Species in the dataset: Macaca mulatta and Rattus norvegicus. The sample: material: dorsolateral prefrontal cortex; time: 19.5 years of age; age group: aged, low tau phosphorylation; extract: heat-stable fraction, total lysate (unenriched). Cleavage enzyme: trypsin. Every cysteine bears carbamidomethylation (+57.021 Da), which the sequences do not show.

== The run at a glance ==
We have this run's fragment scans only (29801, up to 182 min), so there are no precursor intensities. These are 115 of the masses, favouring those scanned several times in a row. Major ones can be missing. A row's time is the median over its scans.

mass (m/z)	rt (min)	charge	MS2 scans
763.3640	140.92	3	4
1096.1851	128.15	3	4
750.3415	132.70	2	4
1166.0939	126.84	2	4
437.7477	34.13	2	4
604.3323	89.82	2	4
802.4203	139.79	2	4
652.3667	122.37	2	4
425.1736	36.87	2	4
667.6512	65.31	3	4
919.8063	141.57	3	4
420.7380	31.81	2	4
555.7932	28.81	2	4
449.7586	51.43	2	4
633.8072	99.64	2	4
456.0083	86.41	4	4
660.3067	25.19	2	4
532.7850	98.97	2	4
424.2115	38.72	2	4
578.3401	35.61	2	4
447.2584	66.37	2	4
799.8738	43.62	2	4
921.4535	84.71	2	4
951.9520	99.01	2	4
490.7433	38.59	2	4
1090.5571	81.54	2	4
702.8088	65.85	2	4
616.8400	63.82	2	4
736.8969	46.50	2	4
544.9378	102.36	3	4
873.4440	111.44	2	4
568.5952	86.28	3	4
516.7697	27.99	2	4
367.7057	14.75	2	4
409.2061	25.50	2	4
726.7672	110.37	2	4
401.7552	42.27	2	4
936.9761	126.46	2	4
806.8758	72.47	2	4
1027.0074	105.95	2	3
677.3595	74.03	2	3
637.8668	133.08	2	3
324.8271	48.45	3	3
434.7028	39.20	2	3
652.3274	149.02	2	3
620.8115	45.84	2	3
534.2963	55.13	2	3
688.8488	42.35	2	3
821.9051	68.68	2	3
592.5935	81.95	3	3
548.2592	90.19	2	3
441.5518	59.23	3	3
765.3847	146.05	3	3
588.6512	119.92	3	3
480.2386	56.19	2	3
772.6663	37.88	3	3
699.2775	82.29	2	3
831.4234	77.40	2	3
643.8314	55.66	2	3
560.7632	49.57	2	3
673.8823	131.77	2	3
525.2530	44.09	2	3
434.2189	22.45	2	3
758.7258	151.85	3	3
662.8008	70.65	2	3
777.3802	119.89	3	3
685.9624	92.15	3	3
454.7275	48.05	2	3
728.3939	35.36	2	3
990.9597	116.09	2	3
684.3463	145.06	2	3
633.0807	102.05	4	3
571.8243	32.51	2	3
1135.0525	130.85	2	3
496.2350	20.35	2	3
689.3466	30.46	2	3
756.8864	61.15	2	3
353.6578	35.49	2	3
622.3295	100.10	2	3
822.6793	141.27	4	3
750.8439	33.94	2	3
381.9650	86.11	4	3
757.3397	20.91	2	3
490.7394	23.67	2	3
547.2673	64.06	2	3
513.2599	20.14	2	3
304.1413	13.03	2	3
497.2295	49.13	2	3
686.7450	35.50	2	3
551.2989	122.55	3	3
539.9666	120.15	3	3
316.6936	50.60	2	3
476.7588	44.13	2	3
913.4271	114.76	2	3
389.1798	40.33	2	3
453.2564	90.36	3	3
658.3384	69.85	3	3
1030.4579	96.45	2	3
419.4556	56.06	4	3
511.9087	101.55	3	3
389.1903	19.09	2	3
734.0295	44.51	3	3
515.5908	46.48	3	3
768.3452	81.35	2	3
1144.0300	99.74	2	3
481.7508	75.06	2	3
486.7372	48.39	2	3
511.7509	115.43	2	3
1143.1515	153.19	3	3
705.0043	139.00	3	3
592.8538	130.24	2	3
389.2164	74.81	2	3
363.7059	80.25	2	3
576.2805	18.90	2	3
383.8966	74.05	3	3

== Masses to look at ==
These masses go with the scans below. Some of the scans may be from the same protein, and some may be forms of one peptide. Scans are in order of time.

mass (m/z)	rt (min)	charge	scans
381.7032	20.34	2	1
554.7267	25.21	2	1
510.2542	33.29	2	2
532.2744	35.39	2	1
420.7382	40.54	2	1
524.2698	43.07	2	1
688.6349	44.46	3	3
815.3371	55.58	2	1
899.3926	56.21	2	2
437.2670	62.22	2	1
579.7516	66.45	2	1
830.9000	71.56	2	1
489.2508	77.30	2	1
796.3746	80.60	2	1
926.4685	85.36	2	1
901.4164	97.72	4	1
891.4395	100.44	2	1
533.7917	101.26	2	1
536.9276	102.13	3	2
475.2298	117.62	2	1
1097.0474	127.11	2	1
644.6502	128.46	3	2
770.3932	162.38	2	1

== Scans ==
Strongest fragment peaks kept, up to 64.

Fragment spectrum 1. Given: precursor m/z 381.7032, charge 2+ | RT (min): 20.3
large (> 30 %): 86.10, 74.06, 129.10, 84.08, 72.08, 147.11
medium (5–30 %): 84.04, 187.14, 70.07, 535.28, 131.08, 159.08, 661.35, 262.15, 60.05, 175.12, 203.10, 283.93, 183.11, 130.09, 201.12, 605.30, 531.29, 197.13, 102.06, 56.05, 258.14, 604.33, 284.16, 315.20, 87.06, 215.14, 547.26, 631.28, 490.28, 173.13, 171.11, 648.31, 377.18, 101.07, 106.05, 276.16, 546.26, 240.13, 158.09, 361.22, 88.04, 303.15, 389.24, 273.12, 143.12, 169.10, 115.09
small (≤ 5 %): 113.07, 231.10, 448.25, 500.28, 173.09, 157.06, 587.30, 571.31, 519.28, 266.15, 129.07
Proposed peptide: TGNTLEK
Est. probability: 99%
Fragment matches: 74.06 -> a1 | 84.04 -> Imm-E-H2O | 84.08 -> Imm-K-NH3 | 86.10 -> Imm-L/I | 87.06 -> Imm-N | 102.06 -> Imm-E | 129.10 -> y1-H2O | 130.09 -> y1-NH3 | 131.08 -> a2 | 147.11 -> y1 | 159.08 -> b2 | 258.14 -> y2-H2O | 273.12 -> b3 | 276.16 -> y2 | 389.24 -> y3 | 490.28 -> y4 | 587.30 -> y5-NH3 | 604.33 -> y5 | 661.35 -> y6

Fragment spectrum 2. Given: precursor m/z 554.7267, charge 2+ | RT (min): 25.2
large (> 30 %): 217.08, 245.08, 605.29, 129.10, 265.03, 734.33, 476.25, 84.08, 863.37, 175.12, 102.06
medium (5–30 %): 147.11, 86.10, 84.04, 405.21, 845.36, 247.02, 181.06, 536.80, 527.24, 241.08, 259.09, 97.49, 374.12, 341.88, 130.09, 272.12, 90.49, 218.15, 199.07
Proposed peptide: DEEEEATER isolated at M+1
Est. probability: 99%
Fragment matches: 84.04 -> Imm-E-H2O | 102.06 -> Imm-E | 175.12 -> y1 | 217.08 -> a2 | 241.08 -> int. EE-H2O | 245.08 -> b2 | 259.09 -> int. EE | 374.12 -> b3 | 405.21 -> y3 | 476.25 -> y4 | 605.29 -> y5 | 734.33 -> y6 | 845.36 -> y7-H2O | 863.37 -> y7

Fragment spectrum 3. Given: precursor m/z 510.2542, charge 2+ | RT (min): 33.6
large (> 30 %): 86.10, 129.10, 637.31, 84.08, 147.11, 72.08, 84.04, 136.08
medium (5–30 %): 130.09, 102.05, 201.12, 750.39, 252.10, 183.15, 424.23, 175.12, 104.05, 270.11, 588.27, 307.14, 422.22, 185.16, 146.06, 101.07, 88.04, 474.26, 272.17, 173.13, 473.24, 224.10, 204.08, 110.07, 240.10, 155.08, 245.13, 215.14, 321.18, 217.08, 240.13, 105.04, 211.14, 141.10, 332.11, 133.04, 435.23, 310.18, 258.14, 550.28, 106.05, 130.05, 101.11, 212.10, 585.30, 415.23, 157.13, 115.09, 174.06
Proposed peptide: DGPLSQTSSK
Est. probability: 99%
Fragment matches: 84.04 -> Imm-Q-NH3 | 84.08 -> Imm-K-NH3 | 86.10 -> Imm-L/I | 88.04 -> a1 | 101.07 -> Imm-Q | 101.11 -> Imm-K | 129.10 -> y1-H2O | 130.09 -> y1-NH3 | 147.11 -> y1 | 252.10 -> b3-H2O | 270.11 -> b3 | 321.18 -> y3 | 415.23 -> y8-H2O^2+ | 422.22 -> y4 | 424.23 -> y8^2+ | 550.28 -> y5 | 637.31 -> y6 | 750.39 -> y7

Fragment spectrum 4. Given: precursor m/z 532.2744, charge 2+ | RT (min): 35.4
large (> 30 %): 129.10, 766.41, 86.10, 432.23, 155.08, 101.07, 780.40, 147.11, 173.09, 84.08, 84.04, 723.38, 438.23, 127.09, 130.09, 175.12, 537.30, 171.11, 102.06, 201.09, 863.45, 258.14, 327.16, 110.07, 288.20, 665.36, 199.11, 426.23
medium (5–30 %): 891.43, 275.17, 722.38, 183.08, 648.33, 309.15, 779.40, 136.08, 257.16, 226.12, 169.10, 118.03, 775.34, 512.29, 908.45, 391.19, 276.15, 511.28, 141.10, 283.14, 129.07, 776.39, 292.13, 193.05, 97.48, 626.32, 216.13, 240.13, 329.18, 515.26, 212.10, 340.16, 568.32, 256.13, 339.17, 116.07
Proposed peptide: EAPTQVYQK
Est. probability: 99%
Fragment matches: 84.04 -> Imm-E-H2O | 84.08 -> Imm-K-NH3 | 101.07 -> Imm-Q | 102.06 -> a1 | 129.10 -> y1-H2O | 130.09 -> y1-NH3 | 136.08 -> Imm-Y | 147.11 -> y1 | 173.09 -> a2 | 183.08 -> b2-H2O | 201.09 -> b2 | 257.16 -> y2-H2O | 258.14 -> y2-NH3 | 275.17 -> y2 | 309.15 -> int. PTQ-H2O | 327.16 -> int. PTQ | 329.18 -> int. TQV | 426.23 -> int. PTQV | 432.23 -> y7^2+ | 438.23 -> y3 | 537.30 -> y4 | 626.32 -> b6 | 648.33 -> y5-NH3 | 665.36 -> y5 | 766.41 -> y6 | 863.45 -> y7

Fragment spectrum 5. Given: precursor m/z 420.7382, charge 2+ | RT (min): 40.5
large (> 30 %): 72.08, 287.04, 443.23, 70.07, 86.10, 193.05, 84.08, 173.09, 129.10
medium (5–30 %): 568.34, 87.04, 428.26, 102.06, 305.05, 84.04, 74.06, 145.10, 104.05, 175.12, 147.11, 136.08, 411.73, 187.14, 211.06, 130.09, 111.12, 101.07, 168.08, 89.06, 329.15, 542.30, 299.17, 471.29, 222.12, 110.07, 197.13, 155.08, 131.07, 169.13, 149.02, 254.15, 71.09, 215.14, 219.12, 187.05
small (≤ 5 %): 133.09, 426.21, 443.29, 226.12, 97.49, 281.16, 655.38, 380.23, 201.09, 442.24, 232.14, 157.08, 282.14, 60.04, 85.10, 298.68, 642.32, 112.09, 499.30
Proposed peptide: QGIVPGNR
Est. probability: 98%
Fragment matches: 70.07 -> Imm-P | 72.08 -> Imm-V | 84.04 -> Imm-Q-NH3 | 86.10 -> Imm-L/I | 101.07 -> a1 | 112.09 -> Imm-R-NH3 | 168.08 -> b2-H2O | 175.12 -> y1 | 222.12 -> y4^2+ | 254.15 -> int. VPG | 281.16 -> b3-H2O | 282.14 -> b3-NH3 | 299.17 -> b3 | 329.15 -> y3-NH3 | 380.23 -> b4-H2O | 411.73 -> prec-H2O^2+ | 426.21 -> y4-NH3 | 443.23 -> y4 | 542.30 -> y5 | 655.38 -> y6

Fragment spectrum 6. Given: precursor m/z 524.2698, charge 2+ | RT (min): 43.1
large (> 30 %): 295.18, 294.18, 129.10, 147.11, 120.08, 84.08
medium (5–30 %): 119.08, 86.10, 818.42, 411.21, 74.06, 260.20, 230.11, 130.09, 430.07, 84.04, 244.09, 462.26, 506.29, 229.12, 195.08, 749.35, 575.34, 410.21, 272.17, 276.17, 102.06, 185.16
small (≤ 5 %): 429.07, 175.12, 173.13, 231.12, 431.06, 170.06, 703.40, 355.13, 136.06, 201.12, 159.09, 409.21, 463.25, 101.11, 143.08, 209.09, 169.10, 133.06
Proposed peptide: TQDQISN(deam)IK
Est. probability: 98%
Fragment matches: 74.06 -> a1 | 84.04 -> Imm-Q-NH3 | 84.08 -> Imm-K-NH3 | 86.10 -> Imm-L/I | 101.11 -> Imm-K | 129.10 -> y1-H2O | 130.09 -> y1-NH3 | 147.11 -> y1 | 230.11 -> b2 | 260.20 -> y2 | 462.26 -> y4 | 575.34 -> y5 | 703.40 -> y6 | 818.42 -> y7

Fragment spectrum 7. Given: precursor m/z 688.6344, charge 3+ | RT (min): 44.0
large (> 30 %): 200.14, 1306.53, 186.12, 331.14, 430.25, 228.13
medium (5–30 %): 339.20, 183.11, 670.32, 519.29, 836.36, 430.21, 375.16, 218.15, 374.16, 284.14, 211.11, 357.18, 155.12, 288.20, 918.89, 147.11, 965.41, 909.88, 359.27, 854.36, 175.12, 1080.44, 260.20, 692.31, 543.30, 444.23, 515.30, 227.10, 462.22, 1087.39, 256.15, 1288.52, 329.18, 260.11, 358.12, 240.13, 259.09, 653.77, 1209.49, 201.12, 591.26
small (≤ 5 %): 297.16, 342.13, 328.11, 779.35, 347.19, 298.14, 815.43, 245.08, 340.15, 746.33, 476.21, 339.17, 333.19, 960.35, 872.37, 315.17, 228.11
Proposed peptide: NLESEGKPEDEGSTEDEAK
Est. probability: 99%
Fragment matches: 147.11 -> y1 | 186.12 -> int. GK | 200.14 -> a2 | 201.12 -> y2-NH3 | 211.11 -> b2-NH3 | 218.15 -> y2 | 227.10 -> int. PE | 228.13 -> b2 | 245.08 -> int. ED | 297.16 -> int. EGK-H2O | 315.17 -> int. EGK | 329.18 -> a3 | 339.17 -> b3-H2O | 340.15 -> b3-NH3 | 342.13 -> int. PED | 347.19 -> y3 | 357.18 -> b3 | 462.22 -> y4 | 591.26 -> y5 | 653.77 -> y12^2+ | 692.31 -> y6 | 746.33 -> y14^2+ | 779.35 -> y7 | 836.36 -> y8 | 854.36 -> y16^2+ | 909.88 -> y17-H2O^2+ | 918.89 -> y17^2+ | 965.41 -> y9 | 1080.44 -> y10 | 1209.49 -> y11 | 1288.52 -> y12-H2O | 1306.53 -> y12

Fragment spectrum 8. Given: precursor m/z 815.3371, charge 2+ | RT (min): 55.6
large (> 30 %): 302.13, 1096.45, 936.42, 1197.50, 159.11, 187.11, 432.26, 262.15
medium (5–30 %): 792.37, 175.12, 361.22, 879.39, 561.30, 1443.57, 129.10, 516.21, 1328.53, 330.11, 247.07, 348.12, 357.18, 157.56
Proposed peptide: SVDMTCGSCAEAVSR
Est. probability: 99%
Fragment matches: 159.11 -> a2 | 175.12 -> y1 | 187.11 -> b2 | 247.07 -> int. DM | 262.15 -> y2 | 302.13 -> b3 | 361.22 -> y3 | 432.26 -> y4 | 516.21 -> b5-H2O | 561.30 -> y5 | 792.37 -> y7 | 879.39 -> y8 | 936.42 -> y9 | 1096.45 -> y10 | 1197.50 -> y11 | 1328.53 -> y12 | 1443.57 -> y13

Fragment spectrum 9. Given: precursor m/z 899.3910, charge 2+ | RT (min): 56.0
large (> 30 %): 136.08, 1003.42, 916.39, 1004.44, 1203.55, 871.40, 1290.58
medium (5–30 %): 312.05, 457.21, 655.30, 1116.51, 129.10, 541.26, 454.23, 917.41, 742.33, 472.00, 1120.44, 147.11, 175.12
Proposed peptide: DAYGTSSLSSSSNSGSYK
Est. probability: 99%
Fragment matches: 129.10 -> y1-H2O | 136.08 -> Imm-Y | 147.11 -> y1 | 454.23 -> y4 | 541.26 -> y5 | 655.30 -> y6 | 742.33 -> y7 | 916.39 -> y9 | 1003.42 -> y10 | 1116.51 -> y11 | 1203.55 -> y12 | 1290.58 -> y13

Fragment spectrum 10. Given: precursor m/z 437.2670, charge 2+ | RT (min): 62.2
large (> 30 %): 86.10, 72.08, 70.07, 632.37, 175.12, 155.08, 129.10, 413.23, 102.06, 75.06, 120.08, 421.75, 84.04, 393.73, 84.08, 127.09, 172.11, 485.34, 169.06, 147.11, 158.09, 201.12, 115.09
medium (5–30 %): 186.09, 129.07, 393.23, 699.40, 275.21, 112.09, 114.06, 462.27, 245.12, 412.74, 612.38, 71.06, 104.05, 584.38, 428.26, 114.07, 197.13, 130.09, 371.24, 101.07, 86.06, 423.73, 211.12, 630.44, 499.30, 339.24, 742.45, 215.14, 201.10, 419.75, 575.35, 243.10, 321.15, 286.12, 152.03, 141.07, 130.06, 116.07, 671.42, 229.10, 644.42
Proposed peptide: unidentified

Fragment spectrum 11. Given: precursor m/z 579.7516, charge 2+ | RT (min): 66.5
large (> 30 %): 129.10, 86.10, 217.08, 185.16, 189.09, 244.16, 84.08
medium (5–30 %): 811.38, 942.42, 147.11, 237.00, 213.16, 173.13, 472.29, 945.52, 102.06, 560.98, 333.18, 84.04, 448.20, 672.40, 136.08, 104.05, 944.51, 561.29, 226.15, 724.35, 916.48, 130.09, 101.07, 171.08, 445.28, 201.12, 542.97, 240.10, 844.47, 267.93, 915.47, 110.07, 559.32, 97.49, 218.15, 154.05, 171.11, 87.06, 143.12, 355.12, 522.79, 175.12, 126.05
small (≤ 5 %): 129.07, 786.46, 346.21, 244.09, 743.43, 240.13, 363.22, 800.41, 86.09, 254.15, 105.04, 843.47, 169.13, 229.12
Proposed peptide: SEMSYIDGEK
Est. probability: 99%
Fragment matches: 84.04 -> Imm-E-H2O | 84.08 -> Imm-K-NH3 | 86.10 -> Imm-L/I | 102.06 -> Imm-E | 104.05 -> Imm-M | 129.10 -> y1-H2O | 130.09 -> y1-NH3 | 136.08 -> Imm-Y | 147.11 -> y1 | 189.09 -> a2 | 217.08 -> b2 | 333.18 -> y3 | 448.20 -> y4 | 561.29 -> y5 | 724.35 -> y6 | 811.38 -> y7 | 942.42 -> y8
Probably mixed in: VLTGNLNVQAK/2 at m/z 578.84, with 213.16 -> b2 | 218.15 -> y2 | 346.21 -> y3 | 445.28 -> y4 | 672.40 -> y6 | 843.47 -> y8 | 944.51 -> y9

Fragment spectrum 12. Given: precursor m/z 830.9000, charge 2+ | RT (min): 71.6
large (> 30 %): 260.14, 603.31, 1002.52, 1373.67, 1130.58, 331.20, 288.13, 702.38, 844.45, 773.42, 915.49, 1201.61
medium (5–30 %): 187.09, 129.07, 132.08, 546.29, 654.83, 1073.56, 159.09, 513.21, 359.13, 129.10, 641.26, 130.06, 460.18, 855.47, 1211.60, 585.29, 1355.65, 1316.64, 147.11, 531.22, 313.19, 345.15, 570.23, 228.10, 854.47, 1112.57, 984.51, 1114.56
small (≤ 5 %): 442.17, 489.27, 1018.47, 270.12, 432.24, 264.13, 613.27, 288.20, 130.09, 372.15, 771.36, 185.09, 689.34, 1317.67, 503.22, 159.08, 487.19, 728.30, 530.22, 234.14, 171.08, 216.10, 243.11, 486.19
Proposed peptide: TWGDAGASAAAVGGGTPSK
Est. probability: 99%
Fragment matches: 129.07 -> int. AG | 129.10 -> y1-H2O | 130.09 -> y1-NH3 | 147.11 -> y1 | 159.08 -> int. AS | 159.09 -> Imm-W | 185.09 -> int. PS | 216.10 -> int. GAS | 234.14 -> y2 | 260.14 -> a2 | 270.12 -> b2-H2O | 288.13 -> b2 | 313.19 -> y3-H2O | 331.20 -> y3 | 345.15 -> b3 | 359.13 -> int. WGD | 432.24 -> y4 | 442.17 -> b4-H2O | 460.18 -> b4 | 489.27 -> y5 | 503.22 -> a5 | 513.21 -> b5-H2O | 531.22 -> b5 | 546.29 -> y6 | 570.23 -> b6-H2O | 585.29 -> y7-H2O | 603.31 -> y7 | 641.26 -> b7-H2O | 702.38 -> y8 | 728.30 -> b8-H2O | 771.36 -> y18-H2O^2+ | 773.42 -> y9 | 844.45 -> y10 | 915.49 -> y11 | 984.51 -> y12-H2O | 1002.52 -> y12 | 1073.56 -> y13 | 1112.57 -> y14-H2O | 1130.58 -> y14 | 1201.61 -> y15 | 1316.64 -> y16 | 1355.65 -> y17-H2O | 1373.67 -> y17

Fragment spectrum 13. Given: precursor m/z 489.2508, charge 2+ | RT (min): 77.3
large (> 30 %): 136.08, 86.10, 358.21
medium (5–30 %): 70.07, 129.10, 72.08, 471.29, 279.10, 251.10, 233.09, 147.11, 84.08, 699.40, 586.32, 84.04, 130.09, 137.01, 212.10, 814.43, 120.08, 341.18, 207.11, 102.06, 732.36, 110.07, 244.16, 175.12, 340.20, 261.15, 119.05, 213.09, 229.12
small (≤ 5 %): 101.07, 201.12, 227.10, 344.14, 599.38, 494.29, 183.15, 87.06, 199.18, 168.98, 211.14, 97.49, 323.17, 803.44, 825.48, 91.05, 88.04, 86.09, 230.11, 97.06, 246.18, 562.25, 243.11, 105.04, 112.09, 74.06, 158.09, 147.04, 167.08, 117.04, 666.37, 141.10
Proposed peptide: YDIDLPNK
Est. probability: 99%
Fragment matches: 70.07 -> Imm-P | 84.08 -> Imm-K-NH3 | 86.10 -> Imm-L/I | 87.06 -> Imm-N | 88.04 -> Imm-D | 129.10 -> y1-H2O | 130.09 -> y1-NH3 | 136.08 -> Imm-Y | 147.11 -> y1 | 183.15 -> int. LP-CO | 201.12 -> int. DI-CO | 211.14 -> int. LP | 212.10 -> int. PN | 229.12 -> int. DI | 251.10 -> a2 | 261.15 -> y2 | 279.10 -> b2 | 340.20 -> y3-H2O | 341.18 -> y3-NH3 | 344.14 -> int. DID | 358.21 -> y3 | 471.29 -> y4 | 586.32 -> y5 | 699.40 -> y6 | 814.43 -> y7

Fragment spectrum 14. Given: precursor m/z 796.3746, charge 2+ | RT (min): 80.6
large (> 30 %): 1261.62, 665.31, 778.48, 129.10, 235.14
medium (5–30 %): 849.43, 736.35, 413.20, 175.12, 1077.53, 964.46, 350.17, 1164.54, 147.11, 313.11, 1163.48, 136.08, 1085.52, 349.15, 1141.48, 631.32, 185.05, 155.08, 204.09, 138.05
Proposed peptide: DSQPSLDLASATSGDK
Est. probability: 99%
Fragment matches: 129.10 -> y1-H2O | 147.11 -> y1 | 185.05 -> b2-H2O | 313.11 -> b3-H2O | 413.20 -> int. PSLD | 631.32 -> y13^2+ | 665.31 -> y7 | 736.35 -> y8 | 849.43 -> y9 | 964.46 -> y10 | 1077.53 -> y11 | 1085.52 -> b11 | 1261.62 -> y13

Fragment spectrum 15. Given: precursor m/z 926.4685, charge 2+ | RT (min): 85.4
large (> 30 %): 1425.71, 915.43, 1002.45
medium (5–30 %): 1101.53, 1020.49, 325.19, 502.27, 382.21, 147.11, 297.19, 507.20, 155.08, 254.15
Proposed peptide: GQAGLPGGLVSPGSGDQAQR
Est. probability: 90%
Fragment matches: 155.08 -> int. PG | 325.19 -> int. GLPG | 502.27 -> y4 | 915.43 -> y9 | 1002.45 -> y10 | 1101.53 -> y11 | 1425.71 -> y15

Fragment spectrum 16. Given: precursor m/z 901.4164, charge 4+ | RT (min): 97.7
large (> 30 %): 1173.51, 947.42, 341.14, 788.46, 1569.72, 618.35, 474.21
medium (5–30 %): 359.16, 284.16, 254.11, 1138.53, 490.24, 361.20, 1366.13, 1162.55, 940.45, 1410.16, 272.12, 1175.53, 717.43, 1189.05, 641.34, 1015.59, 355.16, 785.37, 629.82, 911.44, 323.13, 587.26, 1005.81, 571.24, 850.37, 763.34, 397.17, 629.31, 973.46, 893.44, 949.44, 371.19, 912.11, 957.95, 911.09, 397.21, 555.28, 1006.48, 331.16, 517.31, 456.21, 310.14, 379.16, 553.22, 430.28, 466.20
Proposed peptide: ETPSSSPVSPQETPQHESKPGLEPEPSSADEWR
Est. probability: 90%
Fragment matches: 254.11 -> int. PSS-H2O | 272.12 -> int. PSS | 284.16 -> int. SPV | 310.14 -> b3-H2O | 341.14 -> int. QET-H2O | 355.16 -> int. PQE | 359.16 -> int. QET | 361.20 -> y2 | 371.19 -> int. SSPV | 397.17 -> b4-H2O | 456.21 -> int. PQET | 474.21 -> y8^2+ | 490.24 -> y3 | 571.24 -> b6-H2O | 587.26 -> y10^2+ | 763.34 -> y6 | 785.37 -> b8 | 850.37 -> y7 | 911.09 -> y24^3+ | 947.42 -> y8 | 1138.53 -> y20^2+ | 1173.51 -> y10 | 1189.05 -> y21^2+ | 1366.13 -> y24^2+ | 1569.72 -> y14

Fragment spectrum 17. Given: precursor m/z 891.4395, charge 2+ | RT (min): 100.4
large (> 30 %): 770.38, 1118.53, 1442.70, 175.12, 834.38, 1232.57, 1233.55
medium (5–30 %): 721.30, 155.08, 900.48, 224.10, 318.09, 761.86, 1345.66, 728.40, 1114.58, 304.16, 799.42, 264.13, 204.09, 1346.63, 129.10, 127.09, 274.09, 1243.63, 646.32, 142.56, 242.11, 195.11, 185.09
Proposed peptide: not identified
Seems to contain ions of: GPSPPLNGNILSCSPDR/2 at m/z 890.94, with 155.08 -> b2 | 175.12 -> y1 | 242.11 -> b3 | 721.30 -> y6 | 834.38 -> y7 | 1118.53 -> y10 | 1232.57 -> y11 | 1345.66 -> y12 | 1442.70 -> y13

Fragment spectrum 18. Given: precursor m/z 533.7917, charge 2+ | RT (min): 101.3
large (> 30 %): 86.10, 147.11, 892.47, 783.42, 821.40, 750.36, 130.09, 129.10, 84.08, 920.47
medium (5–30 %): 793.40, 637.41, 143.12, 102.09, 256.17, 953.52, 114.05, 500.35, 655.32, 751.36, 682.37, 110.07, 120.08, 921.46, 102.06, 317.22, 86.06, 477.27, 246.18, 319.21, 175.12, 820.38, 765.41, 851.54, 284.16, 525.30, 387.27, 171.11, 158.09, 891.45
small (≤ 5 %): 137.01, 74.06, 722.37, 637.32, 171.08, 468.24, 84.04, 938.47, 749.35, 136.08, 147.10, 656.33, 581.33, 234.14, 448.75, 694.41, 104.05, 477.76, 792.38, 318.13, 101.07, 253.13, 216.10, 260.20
Proposed peptide: none found

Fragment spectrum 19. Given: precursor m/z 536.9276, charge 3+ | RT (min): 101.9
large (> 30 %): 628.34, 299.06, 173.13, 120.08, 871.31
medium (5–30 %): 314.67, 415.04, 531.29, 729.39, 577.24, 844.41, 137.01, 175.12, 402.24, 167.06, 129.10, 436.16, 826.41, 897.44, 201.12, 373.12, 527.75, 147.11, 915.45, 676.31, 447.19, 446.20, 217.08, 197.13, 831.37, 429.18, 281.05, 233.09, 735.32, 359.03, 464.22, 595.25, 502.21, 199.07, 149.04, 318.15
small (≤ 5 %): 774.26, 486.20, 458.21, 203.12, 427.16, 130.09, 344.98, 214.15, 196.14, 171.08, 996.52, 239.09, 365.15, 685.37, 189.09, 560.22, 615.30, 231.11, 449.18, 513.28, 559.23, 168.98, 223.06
Proposed peptide: QSFTMVADTPENLR
Est. probability: 99%
Fragment matches: 120.08 -> Imm-F | 175.12 -> y1 | 189.09 -> int. DT-CO | 199.07 -> b2-NH3 | 203.12 -> int. MV-CO | 217.08 -> int. DT | 231.11 -> int. MV | 233.09 -> int. TM | 314.67 -> y5^2+ | 402.24 -> y3 | 446.20 -> b4-H2O | 447.19 -> b4-NH3 | 464.22 -> b4 | 513.28 -> y4-H2O | 531.29 -> y4 | 577.24 -> b5-H2O | 595.25 -> b5 | 615.30 -> y11-NH3^2+ | 628.34 -> y5 | 676.31 -> b6-H2O | 729.39 -> y6 | 826.41 -> y7-H2O | 844.41 -> y7 | 897.44 -> y8-H2O | 915.45 -> y8 | 996.52 -> y9-H2O

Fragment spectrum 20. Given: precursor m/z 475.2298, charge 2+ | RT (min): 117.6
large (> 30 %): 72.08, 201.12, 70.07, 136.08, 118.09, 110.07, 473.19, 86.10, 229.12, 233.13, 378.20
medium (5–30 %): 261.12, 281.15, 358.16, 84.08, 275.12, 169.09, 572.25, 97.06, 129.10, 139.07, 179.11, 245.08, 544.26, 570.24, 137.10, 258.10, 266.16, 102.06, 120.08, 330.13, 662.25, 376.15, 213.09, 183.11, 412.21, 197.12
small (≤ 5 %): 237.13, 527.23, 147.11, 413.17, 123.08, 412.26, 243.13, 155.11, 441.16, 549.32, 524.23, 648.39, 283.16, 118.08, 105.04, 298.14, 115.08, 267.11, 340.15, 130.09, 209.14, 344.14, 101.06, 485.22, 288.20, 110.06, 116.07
Proposed peptide: DLEDVPYV
Est. probability: 99%
Fragment matches: 70.07 -> Imm-P | 72.08 -> Imm-V | 86.10 -> Imm-L/I | 102.06 -> Imm-E | 118.09 -> y1 | 136.08 -> Imm-Y | 201.12 -> a2 | 229.12 -> b2 | 233.13 -> int. PY-CO | 243.13 -> int. LE | 245.08 -> int. ED | 261.12 -> int. PY | 281.15 -> y2 | 340.15 -> b3-H2O | 344.14 -> int. EDV | 358.16 -> b3 | 378.20 -> y3 | 473.19 -> b4 | 544.26 -> a5 | 572.25 -> b5

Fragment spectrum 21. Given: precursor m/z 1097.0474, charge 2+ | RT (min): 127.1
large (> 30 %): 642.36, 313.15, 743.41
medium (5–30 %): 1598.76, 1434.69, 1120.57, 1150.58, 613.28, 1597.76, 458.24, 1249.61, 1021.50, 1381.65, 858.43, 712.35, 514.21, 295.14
Proposed peptide: GLLPSQYGQEVYDTPPMAVK
Est. probability: 90%
Fragment matches: 295.14 -> int. PSQ-H2O | 313.15 -> int. PSQ | 642.36 -> y6 | 743.41 -> y7 | 858.43 -> y8 | 1021.50 -> y9 | 1120.57 -> y10 | 1249.61 -> y11 | 1434.69 -> y13 | 1597.76 -> y14 | 1598.76 -> y14 13C

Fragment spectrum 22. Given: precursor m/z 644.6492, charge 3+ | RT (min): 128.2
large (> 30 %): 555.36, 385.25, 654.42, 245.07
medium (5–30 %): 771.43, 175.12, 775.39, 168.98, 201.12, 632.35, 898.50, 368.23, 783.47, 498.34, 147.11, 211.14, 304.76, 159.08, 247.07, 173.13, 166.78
Proposed peptide: SAQDLSDVSMDEVGIPLR
Est. probability: 90%
Fragment matches: 159.08 -> b2 | 173.13 -> int. LS-CO | 175.12 -> y1 | 201.12 -> int. LS | 211.14 -> int. IP | 245.07 -> int. DE | 247.07 -> int. MD | 368.23 -> y3-NH3 | 385.25 -> y3 | 498.34 -> y4 | 555.36 -> y5 | 654.42 -> y6 | 783.47 -> y7 | 898.50 -> y8

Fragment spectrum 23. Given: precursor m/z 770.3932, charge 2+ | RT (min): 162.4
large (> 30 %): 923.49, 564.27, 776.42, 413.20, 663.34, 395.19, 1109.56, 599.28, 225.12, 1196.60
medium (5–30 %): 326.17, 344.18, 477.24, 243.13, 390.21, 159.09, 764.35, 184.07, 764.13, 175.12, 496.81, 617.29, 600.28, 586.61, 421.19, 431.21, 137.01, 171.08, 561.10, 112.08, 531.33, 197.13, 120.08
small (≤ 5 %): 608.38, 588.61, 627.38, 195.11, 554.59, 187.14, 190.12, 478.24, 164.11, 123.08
Proposed peptide: (ac)-SLTSWFLVSSGGTR
Est. probability: 99%
Fragment matches: 120.08 -> Imm-F | 159.09 -> Imm-W | 175.12 -> y1 | 225.12 -> b2-H2O | 243.13 -> b2 | 326.17 -> b3-H2O | 344.18 -> b3 | 390.21 -> y4 | 413.20 -> b4-H2O | 421.19 -> int. SWF | 431.21 -> b4 | 477.24 -> y5 | 564.27 -> y6 | 599.28 -> b5-H2O | 617.29 -> b5 | 663.34 -> y7 | 764.35 -> b6 | 776.42 -> y8 | 923.49 -> y9 | 1109.56 -> y10 | 1196.60 -> y11

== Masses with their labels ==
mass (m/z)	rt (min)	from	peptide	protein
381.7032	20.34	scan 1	TGNTLEK	SMAP2
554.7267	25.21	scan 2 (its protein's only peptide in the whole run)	DEEEEATER isolated at M+1	CRACD (rests on one peptide)
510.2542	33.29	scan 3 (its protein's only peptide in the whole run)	DGPLSQTSSK	Transforming acidic coiled-coil-containing protein C-terminal domain-containing protein (G7MZ51) (rests on one peptide)
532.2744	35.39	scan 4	EAPTQVYQK	CEP170
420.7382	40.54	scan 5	QGIVPGNR	BCAR1
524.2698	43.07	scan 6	TQDQISN(deam)IK	LASP1
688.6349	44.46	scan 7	NLESEGKPEDEGSTEDEAK	TCEAL5
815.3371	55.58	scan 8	SVDMTCGSCAEAVSR	ATOX1
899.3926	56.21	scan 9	DAYGTSSLSSSSNSGSYK	Syntaphilin (G7N2Q8)
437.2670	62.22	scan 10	not assigned	-
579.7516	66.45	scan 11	SEMSYIDGEK	SORBS1
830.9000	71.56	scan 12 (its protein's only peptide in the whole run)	TWGDAGASAAAVGGGTPSK	PRKAR2B (rests on one peptide)
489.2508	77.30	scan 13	YDIDLPNK	ATOX1
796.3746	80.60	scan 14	DSQPSLDLASATSGDK	WDR44
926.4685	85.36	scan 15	GQAGLPGGLVSPGSGDQAQR	JCAD
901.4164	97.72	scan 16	ETPSSSPVSPQETPQHESKPGLEPEPSSADEWR	SORBS1
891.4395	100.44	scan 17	not assigned	-
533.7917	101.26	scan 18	not assigned	-
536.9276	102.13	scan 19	QSFTMVADTPENLR	LASP1
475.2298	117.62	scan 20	DLEDVPYV	TCEAL5
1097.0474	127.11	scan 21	GLLPSQYGQEVYDTPPMAVK	BCAR1
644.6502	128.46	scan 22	SAQDLSDVSMDEVGIPLR	SORBS1
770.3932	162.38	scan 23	(ac)-SLTSWFLVSSGGTR	CEP170

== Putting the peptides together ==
- Scans 4 and 23: 2 peptides of Centrosomal protein of 170 kDa (CEP170, H9G2K0). These scans cover residues 2-15 and 681-689 of its 1594 residues.
- Scans 5 and 21: 2 peptides of Breast cancer anti-estrogen resistance protein 1 (BCAR1, A0A5F7ZPW7). These scans cover residues 117-124 and 321-340 of its 935 residues.
- Scans 6 and 19: 2 peptides of LIM and SH3 domain protein 1 (LASP1, F7CPT5). These scans cover residues 60-73 and 113-121 of its 261 residues.
- Scans 7 and 20: 2 peptides of Transcription elongation factor A like 5 (TCEAL5, F6XD25). These scans cover residues 17-35 and 199-206 of its 206 residues.
- Scans 8 and 13: 2 peptides of Copper transport protein ATOX1 (ATOX1, H9Z3B8). These scans cover residues 7-21 and 31-38 of its 68 residues.
- Scans 11, 16 and 22: 3 peptides of Sorbin and SH3 domain containing 1 (SORBS1, A0A5F8AKS6). These scans cover residues 81-113, 246-263 and 358-367 of its 1404 residues.